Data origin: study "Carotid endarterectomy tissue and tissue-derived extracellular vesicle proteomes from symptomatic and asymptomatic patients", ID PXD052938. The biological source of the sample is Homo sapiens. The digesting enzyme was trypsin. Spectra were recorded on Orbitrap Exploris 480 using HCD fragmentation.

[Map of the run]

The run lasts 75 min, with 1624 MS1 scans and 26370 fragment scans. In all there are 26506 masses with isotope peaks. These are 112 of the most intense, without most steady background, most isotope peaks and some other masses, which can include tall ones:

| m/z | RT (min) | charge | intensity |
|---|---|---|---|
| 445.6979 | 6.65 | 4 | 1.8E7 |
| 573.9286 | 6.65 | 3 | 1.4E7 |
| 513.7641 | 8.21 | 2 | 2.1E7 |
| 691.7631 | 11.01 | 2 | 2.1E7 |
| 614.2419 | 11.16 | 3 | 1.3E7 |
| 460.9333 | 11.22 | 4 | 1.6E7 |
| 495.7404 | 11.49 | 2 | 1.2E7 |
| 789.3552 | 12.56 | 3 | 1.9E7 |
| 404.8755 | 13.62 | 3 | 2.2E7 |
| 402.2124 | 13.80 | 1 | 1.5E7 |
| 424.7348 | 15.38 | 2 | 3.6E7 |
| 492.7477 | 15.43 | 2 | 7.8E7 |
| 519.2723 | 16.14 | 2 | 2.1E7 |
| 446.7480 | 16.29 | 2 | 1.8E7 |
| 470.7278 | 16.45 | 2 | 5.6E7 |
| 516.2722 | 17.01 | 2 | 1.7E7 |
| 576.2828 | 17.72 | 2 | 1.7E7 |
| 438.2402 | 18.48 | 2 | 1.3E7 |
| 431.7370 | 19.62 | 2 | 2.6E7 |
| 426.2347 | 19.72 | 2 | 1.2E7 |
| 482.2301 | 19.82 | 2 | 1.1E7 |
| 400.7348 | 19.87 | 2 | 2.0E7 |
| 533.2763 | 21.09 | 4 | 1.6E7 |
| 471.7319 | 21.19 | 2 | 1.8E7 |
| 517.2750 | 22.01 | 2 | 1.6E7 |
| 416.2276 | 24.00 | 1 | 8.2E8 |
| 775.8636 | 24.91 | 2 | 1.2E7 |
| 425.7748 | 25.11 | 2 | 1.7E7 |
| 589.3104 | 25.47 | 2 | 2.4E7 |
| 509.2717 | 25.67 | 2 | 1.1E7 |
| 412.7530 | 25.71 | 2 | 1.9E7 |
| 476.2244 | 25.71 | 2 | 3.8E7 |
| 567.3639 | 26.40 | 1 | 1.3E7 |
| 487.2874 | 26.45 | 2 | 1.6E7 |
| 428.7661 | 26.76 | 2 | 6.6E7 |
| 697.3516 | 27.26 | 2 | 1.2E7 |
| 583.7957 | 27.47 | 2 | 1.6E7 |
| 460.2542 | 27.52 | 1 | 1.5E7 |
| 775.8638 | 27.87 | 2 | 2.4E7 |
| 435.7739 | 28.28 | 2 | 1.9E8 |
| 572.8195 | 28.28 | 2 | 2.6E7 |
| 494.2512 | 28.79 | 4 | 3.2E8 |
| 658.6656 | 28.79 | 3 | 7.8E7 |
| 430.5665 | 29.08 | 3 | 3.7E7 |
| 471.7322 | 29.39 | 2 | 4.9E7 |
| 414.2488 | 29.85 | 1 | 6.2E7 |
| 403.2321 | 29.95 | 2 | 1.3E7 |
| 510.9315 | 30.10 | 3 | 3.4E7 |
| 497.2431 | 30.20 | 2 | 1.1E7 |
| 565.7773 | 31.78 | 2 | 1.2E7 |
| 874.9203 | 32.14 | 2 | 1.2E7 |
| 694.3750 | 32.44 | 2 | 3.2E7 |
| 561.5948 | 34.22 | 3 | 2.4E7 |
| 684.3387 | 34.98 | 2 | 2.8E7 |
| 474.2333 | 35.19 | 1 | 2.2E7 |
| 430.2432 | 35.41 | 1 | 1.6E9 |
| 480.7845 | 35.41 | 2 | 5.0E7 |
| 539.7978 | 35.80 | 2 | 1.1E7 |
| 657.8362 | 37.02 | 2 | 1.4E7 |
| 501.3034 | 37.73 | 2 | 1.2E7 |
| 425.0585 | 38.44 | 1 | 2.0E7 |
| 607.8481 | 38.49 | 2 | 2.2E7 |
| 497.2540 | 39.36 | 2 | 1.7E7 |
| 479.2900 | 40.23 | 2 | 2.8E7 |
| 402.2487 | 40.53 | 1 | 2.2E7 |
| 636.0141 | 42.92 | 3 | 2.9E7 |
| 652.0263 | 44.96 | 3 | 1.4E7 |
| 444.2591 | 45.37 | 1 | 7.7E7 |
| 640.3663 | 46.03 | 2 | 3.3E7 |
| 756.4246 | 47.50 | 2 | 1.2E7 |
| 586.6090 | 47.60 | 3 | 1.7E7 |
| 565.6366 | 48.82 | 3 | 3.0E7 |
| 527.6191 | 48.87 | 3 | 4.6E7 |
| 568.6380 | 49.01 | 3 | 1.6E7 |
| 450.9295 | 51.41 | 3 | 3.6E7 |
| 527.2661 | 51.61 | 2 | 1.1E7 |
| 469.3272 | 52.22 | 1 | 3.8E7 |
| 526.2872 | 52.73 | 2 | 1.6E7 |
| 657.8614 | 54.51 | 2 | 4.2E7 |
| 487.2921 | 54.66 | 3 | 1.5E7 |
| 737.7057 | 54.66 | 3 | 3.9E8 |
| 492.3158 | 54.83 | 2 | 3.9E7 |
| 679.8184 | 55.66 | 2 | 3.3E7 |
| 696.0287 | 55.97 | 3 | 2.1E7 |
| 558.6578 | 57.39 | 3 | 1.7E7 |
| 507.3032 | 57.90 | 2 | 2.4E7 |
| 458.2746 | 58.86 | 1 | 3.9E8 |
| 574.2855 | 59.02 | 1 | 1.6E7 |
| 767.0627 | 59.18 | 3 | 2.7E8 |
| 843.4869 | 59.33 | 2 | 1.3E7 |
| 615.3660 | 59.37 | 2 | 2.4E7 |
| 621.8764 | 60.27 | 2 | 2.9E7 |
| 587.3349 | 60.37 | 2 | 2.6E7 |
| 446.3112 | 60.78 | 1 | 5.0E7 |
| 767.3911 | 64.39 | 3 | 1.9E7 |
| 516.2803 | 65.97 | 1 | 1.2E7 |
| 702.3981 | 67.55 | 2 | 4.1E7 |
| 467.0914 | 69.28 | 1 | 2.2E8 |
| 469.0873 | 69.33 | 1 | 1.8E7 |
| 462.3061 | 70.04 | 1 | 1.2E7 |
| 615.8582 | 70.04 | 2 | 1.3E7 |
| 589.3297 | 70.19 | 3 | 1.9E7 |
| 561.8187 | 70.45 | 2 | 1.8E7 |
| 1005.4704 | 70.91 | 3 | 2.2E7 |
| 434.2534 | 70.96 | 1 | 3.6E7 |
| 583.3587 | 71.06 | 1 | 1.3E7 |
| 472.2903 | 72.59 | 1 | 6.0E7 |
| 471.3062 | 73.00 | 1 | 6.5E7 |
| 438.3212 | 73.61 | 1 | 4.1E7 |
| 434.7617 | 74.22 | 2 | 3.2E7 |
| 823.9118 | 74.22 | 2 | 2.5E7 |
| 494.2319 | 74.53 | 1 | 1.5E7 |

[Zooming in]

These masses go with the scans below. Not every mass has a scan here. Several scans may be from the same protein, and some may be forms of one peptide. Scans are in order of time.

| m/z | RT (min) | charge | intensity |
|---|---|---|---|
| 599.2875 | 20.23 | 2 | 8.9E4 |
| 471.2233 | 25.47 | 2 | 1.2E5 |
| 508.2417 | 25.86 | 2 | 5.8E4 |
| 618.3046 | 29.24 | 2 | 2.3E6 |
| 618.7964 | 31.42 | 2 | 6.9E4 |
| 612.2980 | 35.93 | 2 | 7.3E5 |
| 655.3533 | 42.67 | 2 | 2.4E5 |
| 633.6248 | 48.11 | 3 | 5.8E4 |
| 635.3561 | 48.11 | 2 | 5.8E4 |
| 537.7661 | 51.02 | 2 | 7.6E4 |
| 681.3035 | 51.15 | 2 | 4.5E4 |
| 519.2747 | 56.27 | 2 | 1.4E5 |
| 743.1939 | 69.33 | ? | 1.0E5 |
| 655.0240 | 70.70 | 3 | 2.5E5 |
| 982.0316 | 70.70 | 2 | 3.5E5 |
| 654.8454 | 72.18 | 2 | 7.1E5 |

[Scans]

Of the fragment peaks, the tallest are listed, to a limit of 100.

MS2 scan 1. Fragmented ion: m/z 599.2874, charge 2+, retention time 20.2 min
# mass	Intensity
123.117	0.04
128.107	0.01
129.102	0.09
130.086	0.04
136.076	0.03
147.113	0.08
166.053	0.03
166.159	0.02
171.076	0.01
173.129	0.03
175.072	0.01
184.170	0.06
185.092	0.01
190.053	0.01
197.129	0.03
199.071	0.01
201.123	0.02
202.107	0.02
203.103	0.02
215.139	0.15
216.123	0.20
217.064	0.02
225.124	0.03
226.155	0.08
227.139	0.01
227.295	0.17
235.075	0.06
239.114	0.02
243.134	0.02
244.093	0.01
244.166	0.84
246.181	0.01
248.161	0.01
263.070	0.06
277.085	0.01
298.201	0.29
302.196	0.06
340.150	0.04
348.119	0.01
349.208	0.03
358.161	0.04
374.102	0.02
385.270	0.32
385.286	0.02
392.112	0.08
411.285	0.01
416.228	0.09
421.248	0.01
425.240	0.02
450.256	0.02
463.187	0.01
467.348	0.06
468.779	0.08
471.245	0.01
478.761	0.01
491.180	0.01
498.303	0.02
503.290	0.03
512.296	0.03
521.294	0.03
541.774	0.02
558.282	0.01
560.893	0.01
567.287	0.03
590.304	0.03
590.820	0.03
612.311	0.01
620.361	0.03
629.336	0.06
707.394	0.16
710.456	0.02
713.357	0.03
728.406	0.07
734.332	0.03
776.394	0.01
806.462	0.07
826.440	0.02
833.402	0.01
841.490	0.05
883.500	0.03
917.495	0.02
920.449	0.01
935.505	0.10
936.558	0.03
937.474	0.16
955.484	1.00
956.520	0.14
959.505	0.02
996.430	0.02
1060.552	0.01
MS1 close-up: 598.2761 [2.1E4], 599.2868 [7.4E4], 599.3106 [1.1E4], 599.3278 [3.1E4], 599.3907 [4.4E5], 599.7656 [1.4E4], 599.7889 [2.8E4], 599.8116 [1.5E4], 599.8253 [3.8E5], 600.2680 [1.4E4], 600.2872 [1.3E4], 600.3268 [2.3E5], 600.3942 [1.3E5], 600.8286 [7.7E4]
Peak identities: 129.10 (y1-H2O), 130.09 (y1-NH3), 147.11 (y1), 199.07 (b2-CH4SO), 235.08 (a2), 248.16 (y2), 263.07 (b2), 349.21 (y3), 374.10 (b3-H2O), 392.11 (b3), 450.26 (y4), 463.19 (a4), 491.18 (b4), 521.29 (y5), 541.77 (y10(2+)), 567.29 (precursor-CH4SO(2+)), 620.36 (y6), 707.39 (y7), 806.46 (y8), 917.50 (y9-H2O), 935.51 (y9)
Peptide: N(deam)M(ox)EVSVATTTK
Estimated confidence: 0.90
Next best: none

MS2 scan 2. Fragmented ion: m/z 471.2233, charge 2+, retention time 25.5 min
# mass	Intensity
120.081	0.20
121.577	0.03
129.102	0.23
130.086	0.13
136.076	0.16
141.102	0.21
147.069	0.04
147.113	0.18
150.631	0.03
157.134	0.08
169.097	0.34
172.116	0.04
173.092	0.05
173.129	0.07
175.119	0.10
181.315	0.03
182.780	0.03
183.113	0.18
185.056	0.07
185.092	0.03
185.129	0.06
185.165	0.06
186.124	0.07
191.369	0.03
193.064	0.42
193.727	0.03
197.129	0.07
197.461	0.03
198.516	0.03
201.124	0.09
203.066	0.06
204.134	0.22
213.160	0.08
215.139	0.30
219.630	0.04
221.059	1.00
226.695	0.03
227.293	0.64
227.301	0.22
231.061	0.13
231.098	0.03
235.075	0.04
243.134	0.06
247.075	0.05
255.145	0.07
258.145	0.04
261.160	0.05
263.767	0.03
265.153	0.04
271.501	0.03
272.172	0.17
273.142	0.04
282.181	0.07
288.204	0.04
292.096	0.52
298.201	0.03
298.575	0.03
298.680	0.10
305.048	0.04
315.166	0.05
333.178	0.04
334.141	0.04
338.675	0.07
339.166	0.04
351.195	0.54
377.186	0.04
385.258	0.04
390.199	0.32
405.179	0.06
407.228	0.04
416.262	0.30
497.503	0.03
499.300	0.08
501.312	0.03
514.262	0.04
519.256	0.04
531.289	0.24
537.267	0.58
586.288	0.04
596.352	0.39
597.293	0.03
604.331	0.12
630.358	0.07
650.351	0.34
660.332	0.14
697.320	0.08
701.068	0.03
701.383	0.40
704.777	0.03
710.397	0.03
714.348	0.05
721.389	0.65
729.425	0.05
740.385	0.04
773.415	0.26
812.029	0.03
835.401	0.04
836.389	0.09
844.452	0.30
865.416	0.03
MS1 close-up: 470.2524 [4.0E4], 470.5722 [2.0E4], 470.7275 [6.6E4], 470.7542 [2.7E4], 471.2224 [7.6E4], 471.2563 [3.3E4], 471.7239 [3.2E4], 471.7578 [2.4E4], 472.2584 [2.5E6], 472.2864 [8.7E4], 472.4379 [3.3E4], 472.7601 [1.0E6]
Peak identities: 120.08 (Imm-F), 129.10 (y1-H2O), 130.09 (y1-NH3), 147.11 (y1), 186.12 (y2-H2O), 193.06 (a2), 204.13 (y2), 221.06 (b2), 292.10 (b3), 315.17 (y3-H2O), 333.18 (y3), 334.14 (internal-FGE), 377.19 (a4), 390.20 (y4), 405.18 (b4), 519.26 (y5-H2O), 537.27 (y5), 650.35 (y6), 721.39 (y7)
Peptide: GM(diox)ALFGEGK
Estimated confidence: 0.85
Next best: none

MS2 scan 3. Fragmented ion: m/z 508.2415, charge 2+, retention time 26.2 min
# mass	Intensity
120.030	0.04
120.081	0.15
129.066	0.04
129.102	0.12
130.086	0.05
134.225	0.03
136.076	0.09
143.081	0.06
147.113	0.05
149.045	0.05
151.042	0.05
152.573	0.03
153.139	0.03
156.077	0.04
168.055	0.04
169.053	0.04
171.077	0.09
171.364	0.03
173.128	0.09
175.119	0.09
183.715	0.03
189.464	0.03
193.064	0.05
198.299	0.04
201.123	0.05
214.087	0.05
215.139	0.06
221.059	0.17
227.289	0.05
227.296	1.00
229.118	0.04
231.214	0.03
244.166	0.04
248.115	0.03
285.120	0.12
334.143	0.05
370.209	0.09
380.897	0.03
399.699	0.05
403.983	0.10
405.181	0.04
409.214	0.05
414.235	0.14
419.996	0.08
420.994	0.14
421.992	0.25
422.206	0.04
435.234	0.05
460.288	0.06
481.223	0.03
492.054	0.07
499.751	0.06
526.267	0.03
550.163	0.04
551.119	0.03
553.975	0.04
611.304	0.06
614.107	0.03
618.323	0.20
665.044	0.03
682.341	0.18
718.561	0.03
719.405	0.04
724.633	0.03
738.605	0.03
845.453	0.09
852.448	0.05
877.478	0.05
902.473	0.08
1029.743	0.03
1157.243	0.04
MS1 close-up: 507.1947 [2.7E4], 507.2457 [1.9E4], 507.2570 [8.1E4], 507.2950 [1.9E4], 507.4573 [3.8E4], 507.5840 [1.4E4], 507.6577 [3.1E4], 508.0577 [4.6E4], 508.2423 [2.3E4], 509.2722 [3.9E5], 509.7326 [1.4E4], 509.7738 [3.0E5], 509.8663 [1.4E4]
Peak identities: 120.08 (Imm-F), 129.10 (y1-H2O), 130.09 (y1-NH3), 147.11 (y1), 193.06 (a2), 221.06 (b2), 334.14 (b3), 405.18 (b4), 611.30 (y5), 682.34 (y6), 852.45 (y8)
Peptide: M(diox)GLAFESTK
Estimated confidence: 0.75
Next best: none

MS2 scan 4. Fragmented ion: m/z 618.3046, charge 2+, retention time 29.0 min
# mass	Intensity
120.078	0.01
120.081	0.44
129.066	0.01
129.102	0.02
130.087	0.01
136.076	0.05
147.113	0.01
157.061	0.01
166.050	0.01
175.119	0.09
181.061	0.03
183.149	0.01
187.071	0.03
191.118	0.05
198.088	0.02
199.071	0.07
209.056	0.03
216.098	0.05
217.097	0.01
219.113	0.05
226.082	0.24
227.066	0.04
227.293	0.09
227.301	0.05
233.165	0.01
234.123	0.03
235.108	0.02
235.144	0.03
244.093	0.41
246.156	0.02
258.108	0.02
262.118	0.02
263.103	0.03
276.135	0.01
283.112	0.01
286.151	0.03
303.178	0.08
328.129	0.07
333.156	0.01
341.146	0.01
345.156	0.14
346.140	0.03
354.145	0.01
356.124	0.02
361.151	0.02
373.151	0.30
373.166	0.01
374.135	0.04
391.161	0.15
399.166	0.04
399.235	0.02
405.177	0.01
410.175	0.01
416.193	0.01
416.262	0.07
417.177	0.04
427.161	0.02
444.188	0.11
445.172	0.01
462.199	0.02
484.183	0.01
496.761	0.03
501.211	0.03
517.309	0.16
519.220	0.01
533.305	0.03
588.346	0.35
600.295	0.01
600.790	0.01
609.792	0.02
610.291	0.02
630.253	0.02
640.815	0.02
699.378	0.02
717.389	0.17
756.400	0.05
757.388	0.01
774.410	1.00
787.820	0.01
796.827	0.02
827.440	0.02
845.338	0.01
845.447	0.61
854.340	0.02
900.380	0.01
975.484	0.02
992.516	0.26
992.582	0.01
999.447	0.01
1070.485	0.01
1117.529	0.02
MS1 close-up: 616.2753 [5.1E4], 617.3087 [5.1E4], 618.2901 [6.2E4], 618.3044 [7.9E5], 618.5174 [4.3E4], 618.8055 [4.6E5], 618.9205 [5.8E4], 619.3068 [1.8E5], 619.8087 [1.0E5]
Peak identities: 120.08 (Imm-F), 129.07 (internal-AG), 175.12 (y1), 187.07 (internal-GE), 191.12 (internal-FA-CO), 216.10 (a2), 219.11 (internal-FA), 226.08 (b2-H2O), 227.07 (b2-NH3), 234.12 (internal-NF-CO), 244.09 (b2), 258.11 (internal-AGE), 262.12 (internal-NF), 276.14 (internal-FAG), 286.15 (y2-NH3), 303.18 (y2), 333.16 (internal-NFA), 373.15 (b3-H2O), 374.14 (b3-NH3), 391.16 (b3), 399.24 (y3-NH3), 405.18 (internal-FAGE), 416.26 (y3), 444.19 (b4-H2O), 445.17 (b4-NH3), 462.20 (b4), 496.76 (y9(2+)), 501.21 (b5-H2O), 517.31 (y4), 519.22 (b5), 588.35 (y5), 609.79 (precursor-NH3(2+)), 610.29 (precursor-NH3(2+) M+1), 630.25 (b6-H2O), 699.38 (y6-H2O), 717.39 (y6), 756.40 (y7-H2O), 757.39 (y7-NH3), 774.41 (y7), 827.44 (y8-H2O), 845.45 (y8), 975.48 (y9-NH3), 992.52 (y9)
Peptide: ENFAGEATLQR
Estimated confidence: 0.99
Next best: none

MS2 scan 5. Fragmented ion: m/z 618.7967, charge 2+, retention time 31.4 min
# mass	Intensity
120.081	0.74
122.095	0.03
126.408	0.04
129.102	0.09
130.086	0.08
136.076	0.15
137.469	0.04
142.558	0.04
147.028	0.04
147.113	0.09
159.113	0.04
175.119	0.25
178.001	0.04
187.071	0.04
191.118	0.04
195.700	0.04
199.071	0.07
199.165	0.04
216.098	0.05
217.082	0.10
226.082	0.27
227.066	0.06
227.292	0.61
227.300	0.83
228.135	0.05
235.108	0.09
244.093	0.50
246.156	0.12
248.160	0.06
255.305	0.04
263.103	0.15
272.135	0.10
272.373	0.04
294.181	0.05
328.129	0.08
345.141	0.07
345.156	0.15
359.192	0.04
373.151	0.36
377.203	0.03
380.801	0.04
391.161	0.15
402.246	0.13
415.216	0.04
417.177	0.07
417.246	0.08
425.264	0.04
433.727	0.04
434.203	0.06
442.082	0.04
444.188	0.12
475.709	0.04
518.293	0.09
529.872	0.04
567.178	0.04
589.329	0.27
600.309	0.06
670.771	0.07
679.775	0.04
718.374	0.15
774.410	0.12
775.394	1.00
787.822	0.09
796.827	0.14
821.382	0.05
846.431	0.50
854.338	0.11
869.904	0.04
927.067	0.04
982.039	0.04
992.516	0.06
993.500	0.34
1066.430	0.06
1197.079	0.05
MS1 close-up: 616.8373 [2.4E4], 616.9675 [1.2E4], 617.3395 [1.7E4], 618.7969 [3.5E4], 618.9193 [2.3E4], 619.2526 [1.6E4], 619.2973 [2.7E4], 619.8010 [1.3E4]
Compared with scan 4, this peptide measures about 0.98 Da heavier. Recurring here: scan 4's b2, b3 and y1. Moved by the same mass: scan 4's y3 to 417.25, y4 to 518.29, y5 to 589.33, y6 to 718.37, y7 to 775.39.
Peak identities: 120.08 (Imm-F), 175.12 (y1), 187.07 (internal-GE), 216.10 (a2), 226.08 (b2-H2O), 227.07 (b2-NH3), 244.09 (b2), 373.15 (b3-H2O), 391.16 (b3), 415.22 (internal-EATL), 417.25 (y3), 444.19 (b4-H2O), 518.29 (y4), 589.33 (y5), 718.37 (y6), 775.39 (y7), 846.43 (y8), 993.50 (y9)
Peptide: ENFAGEATLQ(deam)R
Estimated confidence: 0.98
Next best: none

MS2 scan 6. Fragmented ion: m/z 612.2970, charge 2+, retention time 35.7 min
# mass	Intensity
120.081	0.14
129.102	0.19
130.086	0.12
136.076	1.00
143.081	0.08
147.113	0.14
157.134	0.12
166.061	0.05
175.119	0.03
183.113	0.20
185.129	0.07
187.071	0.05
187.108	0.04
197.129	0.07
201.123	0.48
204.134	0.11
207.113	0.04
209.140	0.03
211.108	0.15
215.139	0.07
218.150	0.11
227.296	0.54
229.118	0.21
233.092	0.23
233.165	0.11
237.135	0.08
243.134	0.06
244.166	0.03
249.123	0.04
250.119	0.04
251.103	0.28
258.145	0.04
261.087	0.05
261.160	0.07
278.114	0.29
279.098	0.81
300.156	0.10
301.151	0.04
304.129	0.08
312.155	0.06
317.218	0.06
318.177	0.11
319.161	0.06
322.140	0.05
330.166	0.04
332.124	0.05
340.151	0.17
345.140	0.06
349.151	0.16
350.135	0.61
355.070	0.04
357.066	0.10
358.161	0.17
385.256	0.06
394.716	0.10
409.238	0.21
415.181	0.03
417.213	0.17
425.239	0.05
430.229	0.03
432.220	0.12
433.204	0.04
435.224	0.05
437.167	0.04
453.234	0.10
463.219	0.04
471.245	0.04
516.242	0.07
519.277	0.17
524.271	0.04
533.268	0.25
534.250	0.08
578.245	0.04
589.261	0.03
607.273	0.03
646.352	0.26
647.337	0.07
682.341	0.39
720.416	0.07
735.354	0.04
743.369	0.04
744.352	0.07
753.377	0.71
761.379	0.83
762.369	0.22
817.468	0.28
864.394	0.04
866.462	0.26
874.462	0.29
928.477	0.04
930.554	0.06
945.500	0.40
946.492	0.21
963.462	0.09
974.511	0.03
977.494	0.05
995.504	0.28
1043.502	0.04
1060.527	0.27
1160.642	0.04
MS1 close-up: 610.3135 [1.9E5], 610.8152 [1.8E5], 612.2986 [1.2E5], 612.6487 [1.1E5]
Peak identities: 129.10 (y1-H2O), 130.09 (y1-NH3), 136.08 (Imm-Y), 147.11 (y1), 157.13 (internal-AL-CO), 185.13 (internal-AL), 187.07 (internal-N(deam)A), 187.11 (y2-NH3), 197.13 (internal-LT-H2O), 201.12 (internal-LD-CO), 204.13 (y2), 215.14 (internal-LT), 229.12 (internal-LD), 251.10 (a2), 261.09 (b2-H2O), 279.10 (b2), 300.16 (internal-N(deam)AL), 301.15 (y3-NH3), 312.16 (internal-DLT-H2O), 318.18 (y3), 322.14 (a3), 330.17 (internal-DLT), 332.12 (b3-H2O), 350.14 (b3), 415.18 (internal-N(deam)ALD), 432.22 (y4), 435.22 (a4), 463.22 (b4), 516.24 (y5-NH3), 533.27 (y5), 578.25 (b5), 646.35 (y6), 743.37 (y7-H2O), 744.35 (y7-NH3), 761.38 (y7), 874.46 (y8), 928.48 (y9-NH3), 945.50 (y9), 1043.50 (y10-NH3), 1060.53 (y10)
Peptide: YN(deam)ALDLTNNGK
Estimated confidence: 0.98
Next best: none

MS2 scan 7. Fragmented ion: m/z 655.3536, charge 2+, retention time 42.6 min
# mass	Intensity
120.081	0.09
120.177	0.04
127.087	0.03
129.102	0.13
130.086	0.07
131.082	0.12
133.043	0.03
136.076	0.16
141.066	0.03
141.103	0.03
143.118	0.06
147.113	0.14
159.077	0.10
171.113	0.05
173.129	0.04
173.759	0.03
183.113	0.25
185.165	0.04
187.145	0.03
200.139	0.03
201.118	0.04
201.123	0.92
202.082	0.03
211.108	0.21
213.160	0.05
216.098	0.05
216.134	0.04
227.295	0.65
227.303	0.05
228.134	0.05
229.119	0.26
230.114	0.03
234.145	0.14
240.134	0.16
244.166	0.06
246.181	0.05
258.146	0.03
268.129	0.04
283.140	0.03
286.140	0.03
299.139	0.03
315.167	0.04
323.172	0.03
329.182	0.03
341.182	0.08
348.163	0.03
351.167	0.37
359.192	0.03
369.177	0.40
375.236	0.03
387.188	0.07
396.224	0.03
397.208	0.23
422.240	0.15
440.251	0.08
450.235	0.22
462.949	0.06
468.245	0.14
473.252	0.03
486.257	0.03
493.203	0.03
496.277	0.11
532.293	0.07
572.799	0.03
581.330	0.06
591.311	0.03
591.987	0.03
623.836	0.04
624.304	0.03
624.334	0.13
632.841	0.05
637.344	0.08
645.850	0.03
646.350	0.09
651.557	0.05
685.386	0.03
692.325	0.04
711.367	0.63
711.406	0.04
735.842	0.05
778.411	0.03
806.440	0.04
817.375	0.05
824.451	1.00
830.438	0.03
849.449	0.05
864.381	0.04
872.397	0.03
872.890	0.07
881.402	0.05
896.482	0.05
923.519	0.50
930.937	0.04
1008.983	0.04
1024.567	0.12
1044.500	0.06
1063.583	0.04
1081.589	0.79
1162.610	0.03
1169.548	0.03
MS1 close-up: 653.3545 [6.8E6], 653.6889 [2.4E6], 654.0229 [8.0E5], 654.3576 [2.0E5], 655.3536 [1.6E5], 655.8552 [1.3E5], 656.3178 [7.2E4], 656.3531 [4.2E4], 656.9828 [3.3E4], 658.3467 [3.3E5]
Peak identities: 129.10 (y1-H2O), 130.09 (y1-NH3), 131.08 (internal-GT-CO), 136.08 (Imm-Y), 141.07 (internal-GT-H2O), 147.11 (y1), 159.08 (internal-GT), 185.17 (internal-VL-CO), 200.14 (internal-QV-CO), 201.12 (a2), 211.11 (b2-H2O), 213.16 (internal-VL), 216.10 (internal-SQ), 216.13 (y2-H2O), 228.13 (internal-QV), 229.12 (b2), 234.15 (y2), 258.15 (a3), 268.13 (b3-H2O), 286.14 (b3), 315.17 (internal-SQV), 329.18 (internal-LSQ), 359.19 (a4), 369.18 (b4-H2O), 387.19 (b4), 397.21 (y3), 468.25 (b5-H2O), 486.26 (b5), 496.28 (y4), 532.29 (y10-H2O(2+)), 581.33 (b6-H2O), 624.33 (y5), 646.35 (precursor-H2O(2+)), 711.37 (y6), 806.44 (y7-H2O), 824.45 (y7), 923.52 (y8), 1024.57 (y9), 1063.58 (y10-H2O), 1081.59 (y10)
Peptide: EVGTVLSQVYSK
Estimated confidence: 0.99
Next best: none

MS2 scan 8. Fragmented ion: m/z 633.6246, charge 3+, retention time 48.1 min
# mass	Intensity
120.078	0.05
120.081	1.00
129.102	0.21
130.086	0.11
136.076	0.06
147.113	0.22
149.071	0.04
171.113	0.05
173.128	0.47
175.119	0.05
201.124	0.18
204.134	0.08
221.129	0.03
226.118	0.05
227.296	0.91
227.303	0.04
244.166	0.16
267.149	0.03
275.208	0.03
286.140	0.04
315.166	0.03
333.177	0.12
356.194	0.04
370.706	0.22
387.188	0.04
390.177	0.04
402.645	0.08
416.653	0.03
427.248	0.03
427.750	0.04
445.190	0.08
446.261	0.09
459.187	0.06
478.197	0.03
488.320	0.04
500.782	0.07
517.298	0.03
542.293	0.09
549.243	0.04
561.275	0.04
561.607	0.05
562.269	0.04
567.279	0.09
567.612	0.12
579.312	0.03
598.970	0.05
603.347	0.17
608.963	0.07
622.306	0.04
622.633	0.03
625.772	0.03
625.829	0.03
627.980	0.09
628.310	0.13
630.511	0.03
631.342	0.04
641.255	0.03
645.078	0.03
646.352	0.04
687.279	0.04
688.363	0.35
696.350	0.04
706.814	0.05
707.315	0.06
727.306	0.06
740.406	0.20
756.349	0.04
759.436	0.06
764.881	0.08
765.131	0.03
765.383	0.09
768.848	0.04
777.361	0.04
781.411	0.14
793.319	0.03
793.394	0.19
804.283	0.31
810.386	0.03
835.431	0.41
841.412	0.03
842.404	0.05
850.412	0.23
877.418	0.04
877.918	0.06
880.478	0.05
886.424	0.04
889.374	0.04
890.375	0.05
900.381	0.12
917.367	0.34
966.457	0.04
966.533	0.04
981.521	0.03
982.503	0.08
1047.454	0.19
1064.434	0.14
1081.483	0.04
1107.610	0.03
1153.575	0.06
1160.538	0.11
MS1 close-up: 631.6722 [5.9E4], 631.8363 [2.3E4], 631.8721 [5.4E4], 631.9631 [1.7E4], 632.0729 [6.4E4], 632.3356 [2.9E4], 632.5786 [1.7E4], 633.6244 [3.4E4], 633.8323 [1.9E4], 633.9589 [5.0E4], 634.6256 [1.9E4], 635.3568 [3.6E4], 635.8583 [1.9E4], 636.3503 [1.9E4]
Peak identities: 120.08 (Imm-F), 129.10 (y1-H2O), 130.09 (y1-NH3), 147.11 (y1), 204.13 (y2), 315.17 (y3-H2O), 333.18 (y3), 356.19 (internal-GNAI), 390.18 (internal-FGNA), 402.65 (b7(2+)), 446.26 (y4), 459.19 (b8(2+)), 517.30 (y5), 631.34 (y6), 641.26 (b6), 688.36 (y7), 727.31 (b13(2+)), 804.28 (b7), 835.43 (y8), 889.37 (a8), 917.37 (b8), 982.50 (y9), 1064.43 (b9)
Peptide: TEHGSEM(diox)LFFGNAIEGK
Estimated confidence: 0.90
Next best: none

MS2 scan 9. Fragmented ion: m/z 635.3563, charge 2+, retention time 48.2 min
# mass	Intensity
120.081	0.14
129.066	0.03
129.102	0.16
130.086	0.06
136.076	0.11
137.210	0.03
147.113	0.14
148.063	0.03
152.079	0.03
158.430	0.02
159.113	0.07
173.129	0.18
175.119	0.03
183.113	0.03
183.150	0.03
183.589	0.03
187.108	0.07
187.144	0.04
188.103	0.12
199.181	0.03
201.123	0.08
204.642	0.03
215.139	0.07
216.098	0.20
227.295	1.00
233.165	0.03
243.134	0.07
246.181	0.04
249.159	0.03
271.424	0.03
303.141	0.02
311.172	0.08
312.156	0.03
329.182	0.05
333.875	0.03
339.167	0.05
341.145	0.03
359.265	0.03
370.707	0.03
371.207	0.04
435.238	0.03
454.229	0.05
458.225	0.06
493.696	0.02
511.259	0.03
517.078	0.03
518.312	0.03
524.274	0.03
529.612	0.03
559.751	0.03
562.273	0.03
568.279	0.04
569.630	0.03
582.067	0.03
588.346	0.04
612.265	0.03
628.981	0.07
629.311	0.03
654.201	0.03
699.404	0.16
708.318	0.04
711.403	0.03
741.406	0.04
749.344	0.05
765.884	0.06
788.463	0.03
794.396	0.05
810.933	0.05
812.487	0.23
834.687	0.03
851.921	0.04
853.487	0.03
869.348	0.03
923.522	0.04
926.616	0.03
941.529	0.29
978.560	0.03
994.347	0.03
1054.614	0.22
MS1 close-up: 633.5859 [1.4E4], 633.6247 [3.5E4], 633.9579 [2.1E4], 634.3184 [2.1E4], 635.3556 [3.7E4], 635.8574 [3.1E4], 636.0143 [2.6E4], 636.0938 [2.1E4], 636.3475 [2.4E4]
Peak identities: 129.10 (y1-H2O), 130.09 (y1-NH3), 147.11 (y1), 188.10 (a2), 216.10 (b2), 246.18 (y2), 311.17 (b3-H2O), 312.16 (b3-NH3), 329.18 (b3), 341.15 (internal-SN(-nh3)GV), 359.27 (y3), 458.23 (b4), 699.40 (y7), 812.49 (y8), 923.52 (y9-H2O), 941.53 (y9), 1054.61 (y10)
Peptide: NTLELSN(-nh3)GVIVK
Estimated confidence: 0.70
Next best: none

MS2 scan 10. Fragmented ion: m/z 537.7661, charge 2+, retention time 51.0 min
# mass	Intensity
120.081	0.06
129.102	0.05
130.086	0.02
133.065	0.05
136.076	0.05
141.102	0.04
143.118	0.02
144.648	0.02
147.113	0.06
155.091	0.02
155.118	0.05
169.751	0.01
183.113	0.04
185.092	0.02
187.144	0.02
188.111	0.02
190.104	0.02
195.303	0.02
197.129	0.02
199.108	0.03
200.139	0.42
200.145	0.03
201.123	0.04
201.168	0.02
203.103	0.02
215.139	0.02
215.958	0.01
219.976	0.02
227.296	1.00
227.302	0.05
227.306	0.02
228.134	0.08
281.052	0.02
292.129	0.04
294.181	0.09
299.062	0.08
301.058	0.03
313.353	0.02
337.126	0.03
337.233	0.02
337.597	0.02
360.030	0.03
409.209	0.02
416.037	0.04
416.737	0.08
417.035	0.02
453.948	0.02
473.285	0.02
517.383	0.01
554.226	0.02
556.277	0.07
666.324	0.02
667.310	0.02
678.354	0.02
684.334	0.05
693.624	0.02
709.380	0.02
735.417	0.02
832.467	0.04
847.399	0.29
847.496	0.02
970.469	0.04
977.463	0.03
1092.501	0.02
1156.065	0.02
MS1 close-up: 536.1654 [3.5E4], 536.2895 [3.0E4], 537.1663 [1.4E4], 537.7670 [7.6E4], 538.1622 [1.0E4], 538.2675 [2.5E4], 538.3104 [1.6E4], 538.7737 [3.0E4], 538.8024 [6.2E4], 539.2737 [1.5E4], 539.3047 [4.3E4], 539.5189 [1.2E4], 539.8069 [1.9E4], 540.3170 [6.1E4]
Peak identities: 120.08 (Imm-F), 129.10 (y1-H2O), 130.09 (y1-NH3), 136.08 (Imm-Y), 147.11 (y1), 200.14 (a2), 228.13 (b2), 294.18 (y2), 409.21 (y3), 554.23 (internal-YQFD), 556.28 (y4), 666.32 (b5), 667.31 (y5-NH3), 684.33 (y5), 847.40 (y6)
Peptide: NIYQFDFK
Estimated confidence: 0.99
Next best: none

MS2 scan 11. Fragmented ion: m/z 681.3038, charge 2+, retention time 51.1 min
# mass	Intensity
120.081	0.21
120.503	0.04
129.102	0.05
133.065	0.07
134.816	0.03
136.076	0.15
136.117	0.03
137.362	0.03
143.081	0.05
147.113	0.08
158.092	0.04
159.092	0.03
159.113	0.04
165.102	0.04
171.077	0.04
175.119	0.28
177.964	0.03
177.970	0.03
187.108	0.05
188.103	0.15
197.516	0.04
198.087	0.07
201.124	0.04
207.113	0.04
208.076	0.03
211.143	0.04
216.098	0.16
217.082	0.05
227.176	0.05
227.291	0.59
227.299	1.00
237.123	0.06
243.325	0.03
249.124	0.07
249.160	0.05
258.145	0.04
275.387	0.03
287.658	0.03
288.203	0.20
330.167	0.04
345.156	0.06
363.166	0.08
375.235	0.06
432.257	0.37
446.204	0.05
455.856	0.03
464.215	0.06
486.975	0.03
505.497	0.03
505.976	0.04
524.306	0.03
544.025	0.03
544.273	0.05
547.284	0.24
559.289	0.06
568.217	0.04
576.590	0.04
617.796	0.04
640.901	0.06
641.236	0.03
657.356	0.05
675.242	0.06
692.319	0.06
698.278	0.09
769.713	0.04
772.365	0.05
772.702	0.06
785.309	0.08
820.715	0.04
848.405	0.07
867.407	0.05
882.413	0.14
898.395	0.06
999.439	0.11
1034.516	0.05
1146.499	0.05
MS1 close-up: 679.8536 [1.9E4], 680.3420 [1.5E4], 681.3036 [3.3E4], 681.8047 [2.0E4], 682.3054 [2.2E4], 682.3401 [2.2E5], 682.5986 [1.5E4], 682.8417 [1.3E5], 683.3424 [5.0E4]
Peak identities: 120.08 (Imm-F), 158.09 (y1-NH3), 175.12 (y1), 188.10 (a2), 198.09 (b2-H2O), 216.10 (b2), 258.15 (internal-GSL), 288.20 (y2), 345.16 (b3-H2O), 363.17 (b3), 375.24 (y3), 432.26 (y4), 446.20 (b4-H2O), 464.22 (b4), 547.28 (y5), 559.29 (b5-H2O), 698.28 (y6), 785.31 (y7), 898.40 (y8), 999.44 (y9)
Peptide: NTFTLSC(triox)DGSLR
Estimated confidence: 0.90
Next best: none

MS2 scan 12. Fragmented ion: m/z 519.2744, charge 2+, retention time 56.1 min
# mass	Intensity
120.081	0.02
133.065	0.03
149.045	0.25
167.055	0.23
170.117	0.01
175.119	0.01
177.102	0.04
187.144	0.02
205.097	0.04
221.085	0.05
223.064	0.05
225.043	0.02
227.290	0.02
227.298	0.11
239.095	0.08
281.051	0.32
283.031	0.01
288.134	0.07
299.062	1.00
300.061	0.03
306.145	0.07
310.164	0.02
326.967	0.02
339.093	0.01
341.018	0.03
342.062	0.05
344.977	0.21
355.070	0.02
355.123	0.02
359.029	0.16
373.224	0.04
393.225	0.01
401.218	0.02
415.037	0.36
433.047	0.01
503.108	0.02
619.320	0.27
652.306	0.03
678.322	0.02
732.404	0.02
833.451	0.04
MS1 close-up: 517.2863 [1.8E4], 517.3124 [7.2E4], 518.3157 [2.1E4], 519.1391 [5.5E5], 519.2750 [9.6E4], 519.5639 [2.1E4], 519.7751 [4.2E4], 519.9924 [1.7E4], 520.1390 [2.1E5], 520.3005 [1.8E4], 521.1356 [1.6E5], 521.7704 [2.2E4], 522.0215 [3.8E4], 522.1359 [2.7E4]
Peak identities: 120.08 (Imm-F), 175.12 (y1), 177.10 (a2), 205.10 (b2), 288.13 (b3-H2O), 306.15 (b3), 310.16 (y5(2+)), 393.23 (y3), 401.22 (b4-H2O), 619.32 (y5), 732.40 (y6), 833.45 (y7)
Peptide: GFTIPEAFR
Estimated confidence: 0.99
Next best: none

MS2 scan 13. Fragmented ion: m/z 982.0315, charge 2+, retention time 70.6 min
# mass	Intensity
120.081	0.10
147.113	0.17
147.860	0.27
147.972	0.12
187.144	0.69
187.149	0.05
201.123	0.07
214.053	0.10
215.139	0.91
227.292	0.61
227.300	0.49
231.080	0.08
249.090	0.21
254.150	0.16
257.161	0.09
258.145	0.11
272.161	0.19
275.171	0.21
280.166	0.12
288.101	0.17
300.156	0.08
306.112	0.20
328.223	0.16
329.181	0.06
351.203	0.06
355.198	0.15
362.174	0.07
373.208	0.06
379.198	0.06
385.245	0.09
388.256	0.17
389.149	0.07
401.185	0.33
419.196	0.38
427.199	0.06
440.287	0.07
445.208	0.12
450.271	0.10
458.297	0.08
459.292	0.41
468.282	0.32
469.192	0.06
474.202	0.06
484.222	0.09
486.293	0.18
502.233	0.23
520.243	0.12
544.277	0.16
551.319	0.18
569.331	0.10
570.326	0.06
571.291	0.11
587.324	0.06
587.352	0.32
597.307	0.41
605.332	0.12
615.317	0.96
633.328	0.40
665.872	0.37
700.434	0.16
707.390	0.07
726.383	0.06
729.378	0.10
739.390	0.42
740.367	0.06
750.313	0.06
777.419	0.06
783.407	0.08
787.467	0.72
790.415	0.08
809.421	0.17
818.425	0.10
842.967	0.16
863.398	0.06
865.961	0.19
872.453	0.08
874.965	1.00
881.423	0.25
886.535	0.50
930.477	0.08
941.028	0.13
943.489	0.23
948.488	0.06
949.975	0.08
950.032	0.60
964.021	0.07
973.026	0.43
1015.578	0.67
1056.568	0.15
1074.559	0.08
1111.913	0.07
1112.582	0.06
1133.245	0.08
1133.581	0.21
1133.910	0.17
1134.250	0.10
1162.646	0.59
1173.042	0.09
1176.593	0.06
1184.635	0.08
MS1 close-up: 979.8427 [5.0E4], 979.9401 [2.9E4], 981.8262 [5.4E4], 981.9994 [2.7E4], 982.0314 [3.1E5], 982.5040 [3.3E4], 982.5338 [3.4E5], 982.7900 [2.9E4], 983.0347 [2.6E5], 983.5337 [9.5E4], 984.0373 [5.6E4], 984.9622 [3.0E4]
Peak identities: 120.08 (Imm-F), 147.11 (y1), 187.14 (a2), 201.12 (internal-SL), 215.14 (b2), 231.08 (internal-TM(ox)-H2O), 249.09 (internal-TM(ox)), 254.15 (internal-LGT-H2O), 257.16 (y2-H2O), 258.15 (y2-NH3), 272.16 (internal-LGT), 275.17 (y2), 288.10 (internal-GTM(ox)-H2O), 306.11 (internal-GTM(ox)), 328.22 (b3), 329.18 (internal-SLQ), 385.25 (b4), 388.26 (y3), 419.20 (internal-LGTM(ox)), 445.21 (internal-PAFE), 458.30 (a5), 459.29 (y4), 468.28 (b5-H2O), 486.29 (b5), 544.28 (internal-PAFEV), 569.33 (b6-CH4SO), 570.33 (y5-NH3), 587.35 (y5), 605.33 (a6), 615.32 (b6-H2O), 633.33 (b6), 665.87 (y12(2+)), 700.43 (y6), 707.39 (y13-CH4SO(2+)), 739.39 (y13(2+)), 783.41 (b8-H2O), 787.47 (y7), 809.42 (y15-H2O(2+)), 818.43 (y15(2+)), 842.97 (y16-CH4SO(2+)), 865.96 (y16-H2O(2+)), 874.97 (y16(2+)), 886.54 (y8), 930.48 (b9-H2O), 948.49 (b9), 950.03 (precursor-CH4SO(2+)), 973.03 (precursor-H2O(2+)), 1015.58 (y9), 1162.65 (y10), 1176.59 (b11)
Peptide: TILGTM(ox)PAFEVSLQALQK
Estimated confidence: 0.99
Next best: none

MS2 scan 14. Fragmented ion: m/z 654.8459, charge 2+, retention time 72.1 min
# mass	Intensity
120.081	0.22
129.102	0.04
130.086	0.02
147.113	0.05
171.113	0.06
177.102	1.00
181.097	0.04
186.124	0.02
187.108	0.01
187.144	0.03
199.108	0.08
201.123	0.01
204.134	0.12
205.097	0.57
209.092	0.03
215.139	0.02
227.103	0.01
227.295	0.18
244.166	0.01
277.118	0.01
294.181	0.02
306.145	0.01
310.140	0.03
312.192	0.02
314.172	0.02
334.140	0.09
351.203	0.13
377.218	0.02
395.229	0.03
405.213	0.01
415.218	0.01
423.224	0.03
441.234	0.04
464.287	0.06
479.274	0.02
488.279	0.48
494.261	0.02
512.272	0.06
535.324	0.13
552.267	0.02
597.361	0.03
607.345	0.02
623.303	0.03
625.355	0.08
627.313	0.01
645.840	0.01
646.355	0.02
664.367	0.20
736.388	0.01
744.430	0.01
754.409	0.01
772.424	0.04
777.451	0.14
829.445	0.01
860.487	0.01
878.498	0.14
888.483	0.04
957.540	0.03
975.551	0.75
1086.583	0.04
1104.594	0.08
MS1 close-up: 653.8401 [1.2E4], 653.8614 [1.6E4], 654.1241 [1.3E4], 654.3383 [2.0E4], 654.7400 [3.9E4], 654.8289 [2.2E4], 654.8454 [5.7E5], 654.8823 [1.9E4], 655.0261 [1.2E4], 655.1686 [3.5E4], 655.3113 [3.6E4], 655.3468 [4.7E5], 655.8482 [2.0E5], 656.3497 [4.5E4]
Peak identities: 120.08 (Imm-F), 129.10 (y1-H2O), 130.09 (y1-NH3), 147.11 (y1), 171.11 (internal-PT-CO), 177.10 (a2), 181.10 (internal-PT-H2O), 186.12 (y2-H2O), 187.11 (y2-NH3), 187.14 (internal-TL-CO), 199.11 (internal-PT), 204.13 (y2), 205.10 (b2), 209.09 (internal-EP-H2O), 215.14 (internal-TL), 227.10 (internal-EP), 277.12 (internal-FE), 294.18 (internal-PTL-H2O), 306.15 (a3), 312.19 (internal-PTL), 314.17 (internal-LEA), 334.14 (b3), 351.20 (y3), 415.22 (internal-TLEA), 441.23 (internal-EPTL), 464.29 (y4), 479.27 (y9-H2O(2+)), 488.28 (y9(2+)), 512.27 (internal-PTLEA), 535.32 (y5), 625.36 (internal-PTLEAL), 627.31 (b6-H2O), 645.84 (precursor-H2O(2+)), 646.36 (y6-H2O), 664.37 (y6), 777.45 (y7), 860.49 (y8-H2O), 878.50 (y8), 957.54 (y9-H2O), 975.55 (y9), 1086.58 (y10-H2O), 1104.59 (y10)
Peptide: GFEPTLEALFGK
Estimated confidence: 0.99
Next best: none

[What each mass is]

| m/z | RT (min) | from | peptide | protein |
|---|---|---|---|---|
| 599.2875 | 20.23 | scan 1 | N(deam)M(ox)EVSVATTTK | APOB |
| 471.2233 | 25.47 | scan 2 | GM(diox)ALFGEGK | APOB |
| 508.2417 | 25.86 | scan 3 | M(diox)GLAFESTK (uncertain) | APOB, if the peptide is right |
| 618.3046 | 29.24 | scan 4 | ENFAGEATLQR | APOB |
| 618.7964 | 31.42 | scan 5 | ENFAGEATLQ(deam)R | APOB |
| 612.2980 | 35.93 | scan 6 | YN(deam)ALDLTNNGK | APOB |
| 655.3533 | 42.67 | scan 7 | EVGTVLSQVYSK | APOB |
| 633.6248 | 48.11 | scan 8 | TEHGSEM(diox)LFFGNAIEGK | APOB |
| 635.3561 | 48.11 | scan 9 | NTLELSN(-nh3)GVIVK (uncertain) | APOB, if the peptide is right |
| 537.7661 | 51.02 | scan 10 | NIYQFDFK | INPP5A |
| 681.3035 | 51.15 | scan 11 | NTFTLSC(triox)DGSLR | APOB |
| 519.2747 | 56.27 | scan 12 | GFTIPEAFR | CLIC1 |
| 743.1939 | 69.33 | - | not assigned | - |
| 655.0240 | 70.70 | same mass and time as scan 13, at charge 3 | TILGTM(ox)PAFEVSLQALQK | APOB |
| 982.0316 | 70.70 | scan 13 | TILGTM(ox)PAFEVSLQALQK | APOB |
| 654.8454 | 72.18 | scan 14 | GFEPTLEALFGK | APOB |

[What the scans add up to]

- Scans 1, 2, 4, 5, 6, 7, 8, 11, 13 and 14: 9 peptides of Apolipoprotein B-100 (APOB, P04114). These scans cover residues 696-707, 1416-1427, 1803-1813, 2592-2609, 2837-2853, 3006-3014, 3420-3430, 3548-3558 and 4223-4234 of its 4563 residues. Scans 3 and 9 may belong here too.